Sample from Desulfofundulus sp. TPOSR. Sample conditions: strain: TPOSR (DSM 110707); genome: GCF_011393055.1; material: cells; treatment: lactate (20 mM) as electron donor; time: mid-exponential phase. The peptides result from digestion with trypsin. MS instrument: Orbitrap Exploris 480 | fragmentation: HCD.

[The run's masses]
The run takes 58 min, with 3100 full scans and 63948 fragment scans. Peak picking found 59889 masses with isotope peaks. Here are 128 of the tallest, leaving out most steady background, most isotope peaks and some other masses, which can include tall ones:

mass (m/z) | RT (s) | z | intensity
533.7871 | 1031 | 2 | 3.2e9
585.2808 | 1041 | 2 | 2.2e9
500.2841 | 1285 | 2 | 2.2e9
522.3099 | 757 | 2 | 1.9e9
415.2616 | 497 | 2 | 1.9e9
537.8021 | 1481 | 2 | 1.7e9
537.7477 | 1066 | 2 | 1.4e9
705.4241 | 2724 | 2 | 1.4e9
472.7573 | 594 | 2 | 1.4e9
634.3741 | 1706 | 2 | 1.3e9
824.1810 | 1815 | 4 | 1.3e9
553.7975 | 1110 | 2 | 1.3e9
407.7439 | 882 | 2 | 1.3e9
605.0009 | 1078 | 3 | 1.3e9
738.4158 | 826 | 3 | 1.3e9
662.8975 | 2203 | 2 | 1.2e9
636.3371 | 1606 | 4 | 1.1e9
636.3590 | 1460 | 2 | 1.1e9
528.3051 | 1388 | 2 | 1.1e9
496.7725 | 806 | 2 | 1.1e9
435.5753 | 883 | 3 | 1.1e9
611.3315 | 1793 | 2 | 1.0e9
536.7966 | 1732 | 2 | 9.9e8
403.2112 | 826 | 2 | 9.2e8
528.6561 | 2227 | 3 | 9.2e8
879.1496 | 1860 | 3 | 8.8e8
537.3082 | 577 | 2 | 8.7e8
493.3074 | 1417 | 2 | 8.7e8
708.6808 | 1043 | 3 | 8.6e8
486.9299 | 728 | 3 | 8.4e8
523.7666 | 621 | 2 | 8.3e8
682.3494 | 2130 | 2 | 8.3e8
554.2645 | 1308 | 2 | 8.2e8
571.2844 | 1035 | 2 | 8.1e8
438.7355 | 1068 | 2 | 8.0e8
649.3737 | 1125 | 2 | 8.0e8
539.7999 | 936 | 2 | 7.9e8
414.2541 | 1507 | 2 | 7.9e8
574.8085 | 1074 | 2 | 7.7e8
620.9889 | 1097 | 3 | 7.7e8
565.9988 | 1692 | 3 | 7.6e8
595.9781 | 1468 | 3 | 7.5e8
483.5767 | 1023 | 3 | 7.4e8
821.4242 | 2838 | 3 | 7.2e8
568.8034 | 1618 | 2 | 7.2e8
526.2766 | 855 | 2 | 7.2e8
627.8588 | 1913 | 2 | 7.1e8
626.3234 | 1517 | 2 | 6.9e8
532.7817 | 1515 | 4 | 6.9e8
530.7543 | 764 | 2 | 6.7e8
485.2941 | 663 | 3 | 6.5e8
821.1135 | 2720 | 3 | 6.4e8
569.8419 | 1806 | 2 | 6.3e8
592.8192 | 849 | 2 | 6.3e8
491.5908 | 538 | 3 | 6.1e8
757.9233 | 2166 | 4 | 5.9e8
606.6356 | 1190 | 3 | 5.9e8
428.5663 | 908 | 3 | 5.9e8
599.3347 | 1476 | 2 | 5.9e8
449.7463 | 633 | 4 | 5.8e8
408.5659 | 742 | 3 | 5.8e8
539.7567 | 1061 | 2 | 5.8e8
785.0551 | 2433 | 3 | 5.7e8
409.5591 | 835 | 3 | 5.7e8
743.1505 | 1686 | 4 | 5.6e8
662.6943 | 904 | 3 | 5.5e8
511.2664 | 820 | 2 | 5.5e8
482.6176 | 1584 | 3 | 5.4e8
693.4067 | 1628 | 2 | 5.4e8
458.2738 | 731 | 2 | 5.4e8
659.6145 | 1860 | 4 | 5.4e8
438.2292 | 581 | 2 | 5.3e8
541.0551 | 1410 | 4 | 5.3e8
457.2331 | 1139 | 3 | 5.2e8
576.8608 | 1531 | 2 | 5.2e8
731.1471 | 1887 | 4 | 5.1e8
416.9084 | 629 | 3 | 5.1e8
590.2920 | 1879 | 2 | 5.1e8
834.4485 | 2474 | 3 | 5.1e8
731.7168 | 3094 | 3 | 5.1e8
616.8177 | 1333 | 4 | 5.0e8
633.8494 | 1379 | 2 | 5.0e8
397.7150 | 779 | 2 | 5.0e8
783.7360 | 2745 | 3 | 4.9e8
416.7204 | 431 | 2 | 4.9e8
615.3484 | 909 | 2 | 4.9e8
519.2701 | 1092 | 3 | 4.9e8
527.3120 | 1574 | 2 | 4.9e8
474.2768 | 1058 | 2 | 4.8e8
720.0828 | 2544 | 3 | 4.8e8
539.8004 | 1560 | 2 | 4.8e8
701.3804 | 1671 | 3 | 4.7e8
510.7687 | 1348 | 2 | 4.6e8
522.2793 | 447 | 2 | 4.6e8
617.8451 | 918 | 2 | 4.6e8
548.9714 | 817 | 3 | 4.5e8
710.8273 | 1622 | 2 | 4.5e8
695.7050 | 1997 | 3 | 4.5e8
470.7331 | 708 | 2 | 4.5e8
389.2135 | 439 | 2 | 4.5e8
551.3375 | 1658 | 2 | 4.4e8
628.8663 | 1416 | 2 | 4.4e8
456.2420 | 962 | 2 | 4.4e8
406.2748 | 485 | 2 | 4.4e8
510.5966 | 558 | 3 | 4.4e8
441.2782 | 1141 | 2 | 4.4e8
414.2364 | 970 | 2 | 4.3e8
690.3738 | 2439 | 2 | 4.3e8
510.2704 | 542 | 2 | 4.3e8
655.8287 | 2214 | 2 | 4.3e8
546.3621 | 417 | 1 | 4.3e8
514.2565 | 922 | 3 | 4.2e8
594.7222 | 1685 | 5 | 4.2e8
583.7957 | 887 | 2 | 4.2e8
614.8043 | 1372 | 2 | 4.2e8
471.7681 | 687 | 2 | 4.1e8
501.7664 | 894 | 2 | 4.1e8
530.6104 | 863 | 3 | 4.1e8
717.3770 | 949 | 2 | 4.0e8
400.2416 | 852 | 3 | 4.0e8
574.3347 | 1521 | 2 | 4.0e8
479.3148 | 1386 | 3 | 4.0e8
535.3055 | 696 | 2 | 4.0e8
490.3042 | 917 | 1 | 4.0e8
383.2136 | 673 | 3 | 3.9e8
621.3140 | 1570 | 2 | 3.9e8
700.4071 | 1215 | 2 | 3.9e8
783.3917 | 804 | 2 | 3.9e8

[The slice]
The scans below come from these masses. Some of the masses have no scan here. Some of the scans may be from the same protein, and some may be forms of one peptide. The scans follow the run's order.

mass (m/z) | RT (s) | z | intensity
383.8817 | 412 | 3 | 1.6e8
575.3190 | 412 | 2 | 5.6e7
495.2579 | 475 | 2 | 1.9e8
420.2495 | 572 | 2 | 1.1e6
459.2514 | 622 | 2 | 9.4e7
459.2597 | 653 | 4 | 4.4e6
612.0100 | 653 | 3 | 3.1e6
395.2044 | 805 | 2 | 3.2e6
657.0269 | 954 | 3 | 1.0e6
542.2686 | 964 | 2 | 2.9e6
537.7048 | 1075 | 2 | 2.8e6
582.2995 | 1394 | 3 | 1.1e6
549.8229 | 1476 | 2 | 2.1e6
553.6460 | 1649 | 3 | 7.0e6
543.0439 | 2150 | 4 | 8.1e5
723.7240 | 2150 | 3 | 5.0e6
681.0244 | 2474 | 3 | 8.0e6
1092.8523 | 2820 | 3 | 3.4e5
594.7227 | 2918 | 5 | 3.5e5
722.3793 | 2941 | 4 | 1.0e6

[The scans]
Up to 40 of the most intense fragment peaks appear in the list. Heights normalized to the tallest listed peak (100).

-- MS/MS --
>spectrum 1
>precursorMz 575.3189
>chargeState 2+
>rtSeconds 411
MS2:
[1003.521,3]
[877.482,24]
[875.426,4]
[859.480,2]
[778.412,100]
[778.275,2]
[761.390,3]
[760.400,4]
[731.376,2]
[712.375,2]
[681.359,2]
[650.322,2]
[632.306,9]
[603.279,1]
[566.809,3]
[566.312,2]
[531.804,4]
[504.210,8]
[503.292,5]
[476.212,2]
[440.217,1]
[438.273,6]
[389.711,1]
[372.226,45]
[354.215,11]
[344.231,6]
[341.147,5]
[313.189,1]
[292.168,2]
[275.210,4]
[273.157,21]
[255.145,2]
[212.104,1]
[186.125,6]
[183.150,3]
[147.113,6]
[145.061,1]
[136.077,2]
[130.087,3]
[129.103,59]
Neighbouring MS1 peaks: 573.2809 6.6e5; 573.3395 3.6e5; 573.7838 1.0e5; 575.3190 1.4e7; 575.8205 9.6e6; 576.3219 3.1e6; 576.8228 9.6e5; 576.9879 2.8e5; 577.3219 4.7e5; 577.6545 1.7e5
Best hit: SGKVPNEYKK
Chance of being right: 0.99
Source protein: Glutamate synthase domain-containing protein 2 (SAMN02745219_02632, A0A1M6JKA8, Desulfofundulus thermosubterraneus)
Peak annotations: [(147.113, "y1"), (275.210, "y2"), (438.273, "y3"), (681.359, "y5"), (778.412, "y6"), (389.711, "y6^2+"), (877.482, "y7"), (503.292, "y8^2+"), (531.804, "y9^2+"), (145.061, "b2"), (273.157, "b3"), (372.226, "b4"), (292.168, "b6^2+"), (875.426, "b8"), (1003.521, "b9"), (129.103, "y1-H2O"), (130.087, "y1-NH3"), (760.400, "y6-H2O"), (761.390, "y6-NH3"), (255.145, "b3-H2O"), (354.215, "b4-H2O"), (344.231, "a4"), (566.312, "parent-H2O^2+"), (566.809, "parent-NH3^2+"), (186.125, "internal GK"), (212.104, "internal PN"), (341.147, "internal PNE"), (440.217, "internal VPNE"), (504.210, "internal PNEY"), (632.306, "internal PNEYK"), (136.077, "imm Y")]

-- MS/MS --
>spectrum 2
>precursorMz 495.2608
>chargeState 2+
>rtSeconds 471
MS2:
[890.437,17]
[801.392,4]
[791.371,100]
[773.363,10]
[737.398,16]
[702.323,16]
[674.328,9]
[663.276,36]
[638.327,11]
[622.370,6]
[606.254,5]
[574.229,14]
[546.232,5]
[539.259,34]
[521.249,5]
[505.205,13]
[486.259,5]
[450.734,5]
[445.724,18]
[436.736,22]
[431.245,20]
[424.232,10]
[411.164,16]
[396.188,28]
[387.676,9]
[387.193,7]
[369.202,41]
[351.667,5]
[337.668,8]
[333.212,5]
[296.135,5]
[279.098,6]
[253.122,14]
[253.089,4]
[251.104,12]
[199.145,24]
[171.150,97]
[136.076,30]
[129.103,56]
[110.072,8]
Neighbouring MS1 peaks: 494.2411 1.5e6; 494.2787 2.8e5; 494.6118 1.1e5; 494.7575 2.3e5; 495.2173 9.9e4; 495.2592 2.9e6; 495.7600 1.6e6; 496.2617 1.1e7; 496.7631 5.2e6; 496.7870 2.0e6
Best hit: VVKGTHDYA
Chance of being right: 0.99
Source protein: CGGC domain-containing protein (GFC01_06435, A0A6N7IQV6, Desulfofundulus thermobenzoicus)
Peak annotations: [(253.122, "y2"), (505.205, "y4"), (606.254, "y5"), (663.276, "y6"), (791.371, "y7"), (396.188, "y7^2+"), (890.437, "y8"), (445.724, "y8^2+"), (199.145, "b2"), (622.370, "b6"), (737.398, "b7"), (369.202, "b7^2+"), (450.734, "b8^2+"), (773.363, "y7-H2O"), (387.676, "y7-NH3^2+"), (171.150, "a2"), (251.104, "internal DY-CO"), (279.098, "internal DY"), (296.135, "internal GTH"), (411.164, "internal GTHD"), (424.232, "internal KGTH"), (110.072, "imm H"), (136.076, "imm Y")]

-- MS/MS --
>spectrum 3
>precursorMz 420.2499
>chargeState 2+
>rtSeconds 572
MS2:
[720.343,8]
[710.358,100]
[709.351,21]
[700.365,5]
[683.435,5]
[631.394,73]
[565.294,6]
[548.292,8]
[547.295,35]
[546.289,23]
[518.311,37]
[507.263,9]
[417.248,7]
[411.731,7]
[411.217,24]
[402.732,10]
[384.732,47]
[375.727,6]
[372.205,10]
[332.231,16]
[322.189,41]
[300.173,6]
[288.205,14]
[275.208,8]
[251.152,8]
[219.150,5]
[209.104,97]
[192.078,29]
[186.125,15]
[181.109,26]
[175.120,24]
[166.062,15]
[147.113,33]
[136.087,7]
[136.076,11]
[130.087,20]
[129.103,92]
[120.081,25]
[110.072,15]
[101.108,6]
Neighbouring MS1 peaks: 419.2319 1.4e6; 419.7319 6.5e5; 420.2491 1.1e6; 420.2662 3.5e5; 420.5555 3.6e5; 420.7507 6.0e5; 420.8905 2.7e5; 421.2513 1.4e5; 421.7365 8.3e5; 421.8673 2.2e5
Best hit: AHLWGKK
Chance of being right: 0.99
Source protein: Aldehyde ferredoxin oxidoreductase (GFC01_00380, A0A6N7ILA7, Desulfofundulus thermobenzoicus)
Peak annotations: [(147.113, "y1"), (275.208, "y2"), (332.231, "y3"), (518.311, "y4"), (631.394, "y5"), (384.732, "y6^2+"), (209.104, "b2"), (322.189, "b3"), (565.294, "b5"), (129.103, "y1-H2O"), (130.087, "y1-NH3"), (181.109, "a2"), (186.125, "internal GK"), (251.152, "internal HL"), (300.173, "internal LW"), (372.205, "internal WGK"), (101.108, "imm K"), (110.072, "imm H")]

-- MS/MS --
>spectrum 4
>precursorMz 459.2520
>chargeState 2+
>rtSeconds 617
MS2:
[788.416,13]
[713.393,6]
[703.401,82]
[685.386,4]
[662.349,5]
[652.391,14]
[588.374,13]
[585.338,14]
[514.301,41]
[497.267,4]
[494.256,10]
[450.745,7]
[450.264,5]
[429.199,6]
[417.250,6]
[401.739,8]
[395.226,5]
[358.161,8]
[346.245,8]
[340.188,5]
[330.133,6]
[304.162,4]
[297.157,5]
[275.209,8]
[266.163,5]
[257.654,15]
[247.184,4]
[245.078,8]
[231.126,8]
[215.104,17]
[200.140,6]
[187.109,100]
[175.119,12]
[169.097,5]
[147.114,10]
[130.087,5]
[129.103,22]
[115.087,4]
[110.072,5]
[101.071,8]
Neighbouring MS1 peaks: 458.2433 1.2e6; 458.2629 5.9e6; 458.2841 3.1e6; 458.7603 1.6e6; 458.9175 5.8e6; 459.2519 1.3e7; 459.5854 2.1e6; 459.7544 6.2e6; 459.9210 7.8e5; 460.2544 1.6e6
Best hit: DVDELAKK
Chance of being right: 0.99
Source protein: CGGC domain-containing protein (GFC01_06435, A0A6N7IQV6, Desulfofundulus thermobenzoicus)
Peak annotations: [(147.114, "y1"), (275.209, "y2"), (346.245, "y3"), (588.374, "y5"), (703.401, "y6"), (401.739, "y7^2+"), (215.104, "b2"), (330.133, "b3"), (129.103, "y1-H2O"), (130.087, "y1-NH3"), (685.386, "y6-H2O"), (187.109, "a2"), (200.140, "internal AK"), (245.078, "internal DE"), (358.161, "internal DEL"), (429.199, "internal DELA")]

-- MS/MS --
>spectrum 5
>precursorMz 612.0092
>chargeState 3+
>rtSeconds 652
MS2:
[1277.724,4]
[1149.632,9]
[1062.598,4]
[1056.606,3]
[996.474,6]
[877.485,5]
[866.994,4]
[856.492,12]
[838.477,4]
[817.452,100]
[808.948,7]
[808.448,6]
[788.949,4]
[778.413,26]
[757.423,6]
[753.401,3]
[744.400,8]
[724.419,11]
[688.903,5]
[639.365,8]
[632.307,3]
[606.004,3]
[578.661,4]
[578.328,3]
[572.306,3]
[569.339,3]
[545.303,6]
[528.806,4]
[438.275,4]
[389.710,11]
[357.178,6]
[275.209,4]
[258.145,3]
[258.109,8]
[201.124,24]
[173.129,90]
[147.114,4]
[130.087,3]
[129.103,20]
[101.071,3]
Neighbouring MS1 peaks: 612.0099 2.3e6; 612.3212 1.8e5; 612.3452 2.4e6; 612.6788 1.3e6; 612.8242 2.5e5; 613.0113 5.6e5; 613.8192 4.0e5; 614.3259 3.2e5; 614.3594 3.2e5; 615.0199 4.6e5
Compared with scan 1, this peptide measures about 684.38 Da heavier. The peaks in common include scan 1's y1, y2, y3, y6, y6^2+ and y7. Shifted by that mass: that scan's b4 to 1056.606 (b11 here).
Best hit: TVGEAVKSGKVPNEYKK
Chance of being right: 0.99
Source protein: Glutamate synthase domain-containing protein 2 (SAMN02745219_02632, A0A1M6JKA8, Desulfofundulus thermosubterraneus)
Peak annotations: [(147.114, "y1"), (275.209, "y2"), (438.275, "y3"), (778.413, "y6"), (389.710, "y6^2+"), (877.485, "y7"), (1062.598, "y9"), (1149.632, "y10"), (1277.724, "y11"), (639.365, "y11^2+"), (688.903, "y12^2+"), (724.419, "y13^2+"), (788.949, "y14^2+"), (817.452, "y15^2+"), (545.303, "y15^3+"), (866.994, "y16^2+"), (578.328, "y16^3+"), (201.124, "b2"), (258.145, "b3"), (1056.606, "b11"), (528.806, "b11^2+"), (129.103, "y1-H2O"), (130.087, "y1-NH3"), (808.448, "y15-H2O^2+"), (808.948, "y15-NH3^2+"), (173.129, "a2"), (606.004, "parent-H2O^3+"), (258.109, "internal GEA"), (357.178, "internal VGEA"), (632.307, "internal PNEYK"), (578.661, "y16^3+ 13C")]

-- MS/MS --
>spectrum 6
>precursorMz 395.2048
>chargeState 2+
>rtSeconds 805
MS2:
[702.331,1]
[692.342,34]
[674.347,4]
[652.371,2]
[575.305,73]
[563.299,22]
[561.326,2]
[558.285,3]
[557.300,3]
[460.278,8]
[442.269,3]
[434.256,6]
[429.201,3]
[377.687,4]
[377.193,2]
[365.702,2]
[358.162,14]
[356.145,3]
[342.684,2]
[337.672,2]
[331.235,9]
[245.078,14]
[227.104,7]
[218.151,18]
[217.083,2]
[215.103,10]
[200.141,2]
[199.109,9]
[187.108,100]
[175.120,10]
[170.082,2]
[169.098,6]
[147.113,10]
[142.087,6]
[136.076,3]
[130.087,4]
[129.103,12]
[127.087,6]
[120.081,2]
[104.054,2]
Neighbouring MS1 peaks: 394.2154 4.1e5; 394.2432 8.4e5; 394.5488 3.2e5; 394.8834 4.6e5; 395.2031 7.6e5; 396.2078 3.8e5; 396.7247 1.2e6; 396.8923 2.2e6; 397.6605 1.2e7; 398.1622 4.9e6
Relative to scan 4, this peptide measures about 128.09 Da lighter. Shared peaks include that scan's b2 and y1. Shifted by that mass: that scan's y3 to 218.151 (y2 here), y5 to 460.278 (y4 here), y6 to 575.305 (y5 here).
Best hit: DVDELAK
Chance of being right: 0.99
Source protein: CGGC domain-containing protein (GFC01_06435, A0A6N7IQV6, Desulfofundulus thermobenzoicus)
Peak annotations: [(147.113, "y1"), (218.151, "y2"), (331.235, "y3"), (460.278, "y4"), (575.305, "y5"), (215.103, "b2"), (129.103, "y1-H2O"), (130.087, "y1-NH3"), (200.141, "y2-H2O"), (442.269, "y4-H2O"), (557.300, "y5-H2O"), (187.108, "a2"), (217.083, "internal DE-CO"), (245.078, "internal DE"), (358.162, "internal DEL"), (429.201, "internal DELA")]

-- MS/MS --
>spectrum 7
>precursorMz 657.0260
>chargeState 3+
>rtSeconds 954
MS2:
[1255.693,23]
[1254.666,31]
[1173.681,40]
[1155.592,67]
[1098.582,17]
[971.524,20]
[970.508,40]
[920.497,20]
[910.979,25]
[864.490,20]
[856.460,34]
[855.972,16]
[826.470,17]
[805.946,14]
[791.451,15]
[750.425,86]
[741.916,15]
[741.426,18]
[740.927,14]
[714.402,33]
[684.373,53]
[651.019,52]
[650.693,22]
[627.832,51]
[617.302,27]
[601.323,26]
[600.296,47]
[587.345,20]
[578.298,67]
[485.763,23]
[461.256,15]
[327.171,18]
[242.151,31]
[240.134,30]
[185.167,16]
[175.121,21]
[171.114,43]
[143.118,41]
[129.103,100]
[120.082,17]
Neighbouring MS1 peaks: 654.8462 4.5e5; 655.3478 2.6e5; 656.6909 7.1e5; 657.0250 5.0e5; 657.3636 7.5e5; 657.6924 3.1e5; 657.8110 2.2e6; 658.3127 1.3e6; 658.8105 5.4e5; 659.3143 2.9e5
Best hit: no confident match

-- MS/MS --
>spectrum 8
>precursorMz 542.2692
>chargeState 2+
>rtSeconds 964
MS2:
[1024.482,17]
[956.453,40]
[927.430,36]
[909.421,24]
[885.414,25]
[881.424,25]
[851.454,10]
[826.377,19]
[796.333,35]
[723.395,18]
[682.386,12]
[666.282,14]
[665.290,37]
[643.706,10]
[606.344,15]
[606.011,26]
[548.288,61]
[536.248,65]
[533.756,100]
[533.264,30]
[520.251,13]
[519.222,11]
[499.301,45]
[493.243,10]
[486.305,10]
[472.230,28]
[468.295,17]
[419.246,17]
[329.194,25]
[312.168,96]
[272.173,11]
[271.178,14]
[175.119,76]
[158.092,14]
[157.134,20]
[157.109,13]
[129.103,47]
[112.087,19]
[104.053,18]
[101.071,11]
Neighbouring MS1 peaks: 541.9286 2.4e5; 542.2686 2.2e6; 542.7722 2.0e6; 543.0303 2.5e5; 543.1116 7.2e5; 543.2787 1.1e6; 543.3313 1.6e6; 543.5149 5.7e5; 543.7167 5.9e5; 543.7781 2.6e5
Best hit: RTYDEMLR
Chance of being right: 0.99
Source protein: Aldehyde ferredoxin oxidoreductase (GFC01_00380, A0A6N7ILA7, Desulfofundulus thermobenzoicus)
Peak annotations: [(175.119, "y1"), (419.246, "y3"), (548.288, "y4"), (826.377, "y6"), (927.430, "y7"), (536.248, "b4"), (665.290, "b5"), (796.333, "b6"), (909.421, "b7"), (157.109, "y1-H2O"), (158.092, "y1-NH3"), (271.178, "y2-NH3"), (519.222, "b4-NH3"), (881.424, "a7"), (533.264, "parent-H2O^2+"), (533.756, "parent-NH3^2+"), (104.053, "imm M"), (112.087, "imm R-NH3")]

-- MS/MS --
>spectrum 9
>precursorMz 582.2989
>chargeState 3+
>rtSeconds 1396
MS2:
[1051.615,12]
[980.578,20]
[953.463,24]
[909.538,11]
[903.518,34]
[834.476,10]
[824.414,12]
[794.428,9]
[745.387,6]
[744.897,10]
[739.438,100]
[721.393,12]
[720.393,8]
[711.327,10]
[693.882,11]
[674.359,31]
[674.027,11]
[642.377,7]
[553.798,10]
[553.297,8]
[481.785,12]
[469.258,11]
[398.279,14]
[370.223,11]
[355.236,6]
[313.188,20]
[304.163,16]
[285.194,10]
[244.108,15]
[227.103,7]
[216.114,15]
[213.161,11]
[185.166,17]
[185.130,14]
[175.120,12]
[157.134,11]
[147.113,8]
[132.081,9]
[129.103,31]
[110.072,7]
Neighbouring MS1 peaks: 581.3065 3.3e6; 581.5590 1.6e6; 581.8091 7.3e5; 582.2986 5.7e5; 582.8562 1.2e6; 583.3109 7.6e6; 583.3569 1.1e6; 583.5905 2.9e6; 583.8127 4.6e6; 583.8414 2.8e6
Best hit: GWDPETGVPTESTLKK
Chance of being right: 0.90
Source protein: Aldehyde ferredoxin oxidoreductase (GFC01_00380, A0A6N7ILA7, Desulfofundulus thermobenzoicus)
Peak annotations: [(147.113, "y1"), (903.518, "y8"), (693.882, "y13^2+"), (244.108, "b2"), (129.103, "y1-H2O"), (216.114, "a2")]
Another precursor seems to contribute: LAAGLPPEAVVK (2+), giving b2 185.130, b4 313.188, y7 739.438, y9 909.538, y10 980.578, y11 1051.615

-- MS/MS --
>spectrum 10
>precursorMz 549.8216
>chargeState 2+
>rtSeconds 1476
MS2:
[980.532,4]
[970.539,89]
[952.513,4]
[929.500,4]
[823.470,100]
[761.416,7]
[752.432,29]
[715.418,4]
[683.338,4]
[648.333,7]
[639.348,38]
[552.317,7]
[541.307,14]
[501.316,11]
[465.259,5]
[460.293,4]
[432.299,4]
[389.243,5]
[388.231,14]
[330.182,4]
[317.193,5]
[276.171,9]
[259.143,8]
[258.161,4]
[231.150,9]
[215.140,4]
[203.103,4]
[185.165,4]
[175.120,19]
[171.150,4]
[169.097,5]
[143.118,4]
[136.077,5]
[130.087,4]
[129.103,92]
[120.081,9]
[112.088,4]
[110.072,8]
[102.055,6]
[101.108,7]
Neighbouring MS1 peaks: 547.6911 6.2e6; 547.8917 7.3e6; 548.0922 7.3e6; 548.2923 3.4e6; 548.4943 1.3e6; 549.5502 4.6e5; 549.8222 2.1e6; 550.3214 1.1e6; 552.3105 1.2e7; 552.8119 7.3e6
Best hit: KFALSYITR
Chance of being right: 0.99
Source protein: Glutamate synthase domain-containing protein 2 (SAMN02745219_02632, A0A1M6JKA8, Desulfofundulus thermosubterraneus)
Peak annotations: [(175.120, "y1"), (552.317, "y4"), (639.348, "y5"), (752.432, "y6"), (970.539, "y8"), (276.171, "b2"), (460.293, "b4"), (823.470, "b7"), (258.161, "b2-H2O"), (259.143, "b2-NH3"), (330.182, "b3-NH3"), (101.108, "a1"), (432.299, "a4"), (541.307, "parent-NH3^2+"), (215.140, "internal IT"), (112.088, "imm R-NH3"), (120.081, "imm F"), (136.077, "imm Y")]

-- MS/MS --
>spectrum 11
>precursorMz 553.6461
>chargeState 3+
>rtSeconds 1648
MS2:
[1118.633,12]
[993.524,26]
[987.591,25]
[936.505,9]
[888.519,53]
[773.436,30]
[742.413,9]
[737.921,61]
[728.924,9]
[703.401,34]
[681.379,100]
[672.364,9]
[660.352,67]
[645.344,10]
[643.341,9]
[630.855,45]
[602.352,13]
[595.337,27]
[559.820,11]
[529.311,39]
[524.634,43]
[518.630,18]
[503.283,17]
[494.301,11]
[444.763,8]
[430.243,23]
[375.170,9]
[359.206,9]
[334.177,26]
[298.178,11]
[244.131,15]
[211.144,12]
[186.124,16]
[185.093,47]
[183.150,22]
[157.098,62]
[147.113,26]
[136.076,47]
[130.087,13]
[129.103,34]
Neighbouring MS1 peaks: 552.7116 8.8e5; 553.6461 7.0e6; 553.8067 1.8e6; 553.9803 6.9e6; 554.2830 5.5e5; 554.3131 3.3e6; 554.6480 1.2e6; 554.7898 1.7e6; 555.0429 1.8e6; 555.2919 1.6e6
Best hit: SPLTAAMVGKTVGEAVK
Chance of being right: 0.99
Source protein: Glutamate synthase domain-containing protein 2 (SAMN02745219_02632, A0A1M6JKA8, Desulfofundulus thermosubterraneus)
Peak annotations: [(147.113, "y1"), (503.283, "y5"), (602.352, "y6"), (703.401, "y7"), (888.519, "y9"), (444.763, "y9^2+"), (987.591, "y10"), (494.301, "y10^2+"), (1118.633, "y11"), (559.820, "y11^2+"), (595.337, "y12^2+"), (630.855, "y13^2+"), (681.379, "y14^2+"), (737.921, "y15^2+"), (524.634, "y16^3+"), (185.093, "b2"), (298.178, "b3"), (129.103, "y1-H2O"), (130.087, "y1-NH3"), (157.098, "a2"), (183.150, "internal PL-CO"), (186.124, "internal GK"), (211.144, "internal PL"), (244.131, "internal TAA"), (375.170, "internal TAAM")]

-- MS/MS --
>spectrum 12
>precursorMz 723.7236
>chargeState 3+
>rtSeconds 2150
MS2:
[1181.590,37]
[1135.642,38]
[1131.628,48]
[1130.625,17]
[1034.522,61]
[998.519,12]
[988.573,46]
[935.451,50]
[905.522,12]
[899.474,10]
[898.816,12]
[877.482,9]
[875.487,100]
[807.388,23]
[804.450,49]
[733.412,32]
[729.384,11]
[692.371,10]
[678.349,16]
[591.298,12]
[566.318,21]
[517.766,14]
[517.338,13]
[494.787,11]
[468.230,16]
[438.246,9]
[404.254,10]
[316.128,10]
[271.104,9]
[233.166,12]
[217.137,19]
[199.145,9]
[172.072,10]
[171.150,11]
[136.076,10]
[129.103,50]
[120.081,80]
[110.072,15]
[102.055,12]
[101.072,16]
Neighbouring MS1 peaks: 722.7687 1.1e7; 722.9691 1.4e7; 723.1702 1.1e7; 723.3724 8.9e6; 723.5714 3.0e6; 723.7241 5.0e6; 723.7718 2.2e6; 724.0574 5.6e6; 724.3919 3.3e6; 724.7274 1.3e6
Best hit: KYGESLEQVFIAASELKEK
Chance of being right: 0.99
Source protein: Glutamate synthase domain-containing protein 2 (SAMN02745219_02632, A0A1M6JKA8, Desulfofundulus thermosubterraneus)
Peak annotations: [(404.254, "y3"), (517.338, "y4"), (733.412, "y6"), (804.450, "y7"), (875.487, "y8"), (438.246, "y8^2+"), (988.573, "y9"), (494.787, "y9^2+"), (1135.642, "y10"), (678.349, "b6"), (807.388, "b7"), (935.451, "b8"), (468.230, "b8^2+"), (1034.522, "b9"), (517.766, "b9^2+"), (1181.590, "b10"), (591.298, "b10^2+"), (129.103, "y1-H2O"), (101.072, "imm Q"), (102.055, "imm E"), (120.081, "imm F"), (136.076, "imm Y")]

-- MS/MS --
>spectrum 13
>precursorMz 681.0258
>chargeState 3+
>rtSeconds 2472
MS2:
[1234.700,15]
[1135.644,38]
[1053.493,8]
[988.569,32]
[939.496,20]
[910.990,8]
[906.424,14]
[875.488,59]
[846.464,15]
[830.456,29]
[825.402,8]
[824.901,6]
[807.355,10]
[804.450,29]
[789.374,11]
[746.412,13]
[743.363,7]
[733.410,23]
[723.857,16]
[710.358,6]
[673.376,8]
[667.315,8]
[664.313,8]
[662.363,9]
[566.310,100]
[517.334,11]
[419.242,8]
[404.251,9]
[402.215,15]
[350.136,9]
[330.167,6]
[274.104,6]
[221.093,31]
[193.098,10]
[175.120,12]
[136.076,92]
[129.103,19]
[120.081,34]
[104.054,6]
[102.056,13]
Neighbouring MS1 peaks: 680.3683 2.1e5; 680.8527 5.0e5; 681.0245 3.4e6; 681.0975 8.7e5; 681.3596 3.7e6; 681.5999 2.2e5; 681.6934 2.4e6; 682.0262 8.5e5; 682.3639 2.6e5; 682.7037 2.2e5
Against scan 12, this peptide measures about 128.09 Da lighter. The peaks in common include scan 12's y3, y4, y6, y7, y8, y9 and y10. Moved by the same mass: that scan's b8 to 807.355 (b7 here), b9 to 906.424 (b8 here), b10 to 1053.493 (b9 here).
Best hit: YGESLEQVFIAASELKEK
Chance of being right: 0.99
Source protein: Glutamate synthase domain-containing protein 2 (SAMN02745219_02632, A0A1M6JKA8, Desulfofundulus thermosubterraneus)
Peak annotations: [(404.251, "y3"), (517.334, "y4"), (733.410, "y6"), (804.450, "y7"), (875.488, "y8"), (988.569, "y9"), (1135.644, "y10"), (1234.700, "y11"), (746.412, "y13^2+"), (846.464, "y15^2+"), (910.990, "y16^2+"), (939.496, "y17^2+"), (221.093, "b2"), (350.136, "b3"), (807.355, "b7"), (906.424, "b8"), (1053.493, "b9"), (129.103, "y1-H2O"), (673.376, "y12-NH3^2+"), (193.098, "a2"), (274.104, "internal GES"), (330.167, "internal ESL"), (102.056, "imm E"), (120.081, "imm F"), (136.076, "imm Y")]

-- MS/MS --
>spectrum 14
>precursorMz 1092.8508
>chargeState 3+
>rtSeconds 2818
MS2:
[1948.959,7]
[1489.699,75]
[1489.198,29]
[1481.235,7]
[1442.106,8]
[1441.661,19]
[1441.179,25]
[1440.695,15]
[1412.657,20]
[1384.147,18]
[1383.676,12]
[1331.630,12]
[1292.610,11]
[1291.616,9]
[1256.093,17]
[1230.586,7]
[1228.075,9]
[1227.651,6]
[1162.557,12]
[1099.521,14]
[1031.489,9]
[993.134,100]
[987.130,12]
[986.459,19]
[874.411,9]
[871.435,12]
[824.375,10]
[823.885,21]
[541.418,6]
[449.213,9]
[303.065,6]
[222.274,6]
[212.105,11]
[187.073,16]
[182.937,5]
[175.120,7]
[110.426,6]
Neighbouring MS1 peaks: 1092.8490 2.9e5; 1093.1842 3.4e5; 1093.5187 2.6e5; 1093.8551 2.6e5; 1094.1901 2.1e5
Best hit: EGIPGGPSAGMYVSREELDTMLDEYYQIR
Chance of being right: 0.90
Source protein: Aldehyde ferredoxin oxidoreductase (GFC01_00380, A0A6N7ILA7, Desulfofundulus thermobenzoicus)
Peak annotations: [(175.120, "y1"), (871.435, "y6"), (986.459, "y7"), (1230.586, "y9"), (1331.630, "y10"), (1256.093, "y20^2+"), (1291.616, "y21^2+"), (1489.198, "y26^2+"), (993.134, "y26^3+"), (187.073, "b2"), (212.105, "internal PGG"), (1489.699, "y26^2+ 13C")]

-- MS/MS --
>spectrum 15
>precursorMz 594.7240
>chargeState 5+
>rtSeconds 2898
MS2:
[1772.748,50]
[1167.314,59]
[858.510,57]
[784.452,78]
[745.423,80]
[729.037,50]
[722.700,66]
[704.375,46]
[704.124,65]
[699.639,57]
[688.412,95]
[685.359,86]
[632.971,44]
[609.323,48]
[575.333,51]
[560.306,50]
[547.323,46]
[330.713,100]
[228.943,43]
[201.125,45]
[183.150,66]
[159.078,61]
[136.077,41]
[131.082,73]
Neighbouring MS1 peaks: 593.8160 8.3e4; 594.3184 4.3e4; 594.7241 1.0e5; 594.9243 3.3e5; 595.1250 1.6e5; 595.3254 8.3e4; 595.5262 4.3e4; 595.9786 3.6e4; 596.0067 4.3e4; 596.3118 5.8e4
Best hit: no peptide assigned

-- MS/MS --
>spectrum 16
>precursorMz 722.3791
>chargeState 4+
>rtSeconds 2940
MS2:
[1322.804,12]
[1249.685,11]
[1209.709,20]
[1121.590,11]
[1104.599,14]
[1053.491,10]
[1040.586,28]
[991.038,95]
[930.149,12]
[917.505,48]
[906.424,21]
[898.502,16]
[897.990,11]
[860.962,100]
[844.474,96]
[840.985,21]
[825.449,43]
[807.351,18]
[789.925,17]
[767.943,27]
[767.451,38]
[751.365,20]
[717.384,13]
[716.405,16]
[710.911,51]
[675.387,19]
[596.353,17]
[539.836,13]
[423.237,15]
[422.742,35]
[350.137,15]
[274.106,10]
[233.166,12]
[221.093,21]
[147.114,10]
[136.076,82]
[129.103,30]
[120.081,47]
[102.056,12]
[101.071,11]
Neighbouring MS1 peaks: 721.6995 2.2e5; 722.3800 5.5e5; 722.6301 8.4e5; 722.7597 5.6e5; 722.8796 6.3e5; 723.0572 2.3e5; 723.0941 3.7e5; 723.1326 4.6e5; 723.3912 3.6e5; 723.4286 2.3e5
Compared with scan 13, this peptide measures about 845.43 Da heavier. Recurring here: that scan's b2, b3, b7, b8 and b9. Shifted by that mass: that scan's y3 to 1249.685 (y11 here).
Best hit: YGESLEQVFIAASELKEKLGAEAFEK
Chance of being right: 0.99
Source protein: Glutamate synthase domain-containing protein 2 (SAMN02745219_02632, A0A1M6JKA8, Desulfofundulus thermosubterraneus)
Peak annotations: [(147.114, "y1"), (751.365, "y7"), (1121.590, "y10"), (1249.685, "y11"), (789.925, "y14^2+"), (825.449, "y15^2+"), (860.962, "y16^2+"), (917.505, "y17^2+"), (991.038, "y18^2+"), (1104.599, "y20^2+"), (221.093, "b2"), (350.137, "b3"), (807.351, "b7"), (906.424, "b8"), (1053.491, "b9"), (129.103, "y1-H2O"), (274.106, "internal GES"), (101.071, "imm Q"), (102.056, "imm E"), (120.081, "imm F"), (136.076, "imm Y")]

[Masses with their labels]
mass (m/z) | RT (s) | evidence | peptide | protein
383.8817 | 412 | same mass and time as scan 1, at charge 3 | SGKVPNEYKK | Glutamate synthase domain-containing protein 2 (A0A1M6JKA8)
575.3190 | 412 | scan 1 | SGKVPNEYKK | Glutamate synthase domain-containing protein 2 (A0A1M6JKA8)
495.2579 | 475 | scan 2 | VVKGTHDYA | CGGC domain-containing protein (A0A6N7IQV6)
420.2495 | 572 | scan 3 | AHLWGKK | Aldehyde ferredoxin oxidoreductase (A0A6N7ILA7)
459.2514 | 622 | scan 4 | DVDELAKK | CGGC domain-containing protein (A0A6N7IQV6)
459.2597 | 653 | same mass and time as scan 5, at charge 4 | TVGEAVKSGKVPNEYKK | Glutamate synthase domain-containing protein 2 (A0A1M6JKA8)
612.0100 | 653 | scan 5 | TVGEAVKSGKVPNEYKK | Glutamate synthase domain-containing protein 2 (A0A1M6JKA8)
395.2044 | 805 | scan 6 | DVDELAK | CGGC domain-containing protein (A0A6N7IQV6)
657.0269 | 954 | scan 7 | unassigned | -
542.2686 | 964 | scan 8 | RTYDEMLR | Aldehyde ferredoxin oxidoreductase (A0A6N7ILA7)
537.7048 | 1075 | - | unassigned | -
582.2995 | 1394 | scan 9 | GWDPETGVPTESTLKK | Aldehyde ferredoxin oxidoreductase (A0A6N7ILA7)
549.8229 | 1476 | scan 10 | KFALSYITR | Glutamate synthase domain-containing protein 2 (A0A1M6JKA8)
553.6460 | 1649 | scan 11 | SPLTAAMVGKTVGEAVK | Glutamate synthase domain-containing protein 2 (A0A1M6JKA8)
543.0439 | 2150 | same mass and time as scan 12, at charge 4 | KYGESLEQVFIAASELKEK | Glutamate synthase domain-containing protein 2 (A0A1M6JKA8)
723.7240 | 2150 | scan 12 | KYGESLEQVFIAASELKEK | Glutamate synthase domain-containing protein 2 (A0A1M6JKA8)
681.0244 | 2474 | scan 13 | YGESLEQVFIAASELKEK | Glutamate synthase domain-containing protein 2 (A0A1M6JKA8)
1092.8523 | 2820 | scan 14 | EGIPGGPSAGMYVSREELDTMLDEYYQIR | Aldehyde ferredoxin oxidoreductase (A0A6N7ILA7)
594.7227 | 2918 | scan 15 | unassigned | -
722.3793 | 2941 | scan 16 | YGESLEQVFIAASELKEKLGAEAFEK | Glutamate synthase domain-containing protein 2 (A0A1M6JKA8)

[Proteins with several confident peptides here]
- Scans 1, 5, 10, 11, 12, 13 and 16: 7 peptides of Glutamate synthase domain-containing protein 2 (SAMN02745219_02632, A0A1M6JKA8, Desulfofundulus thermosubterraneus). These scans cover residues 406-458 and 486-494 of its 526 residues.
- Scans 2, 4 and 6: 3 peptides of CGGC domain-containing protein (GFC01_06435, A0A6N7IQV6, Desulfofundulus thermobenzoicus). These scans cover residues 89-96 and 105-113 of its 113 residues.
- Scans 3, 8, 9 and 14: 4 peptides of Aldehyde ferredoxin oxidoreductase (GFC01_00380, A0A6N7ILA7, Desulfofundulus thermobenzoicus). These scans cover residues 137-143, 224-231 and 563-607 of its 612 residues.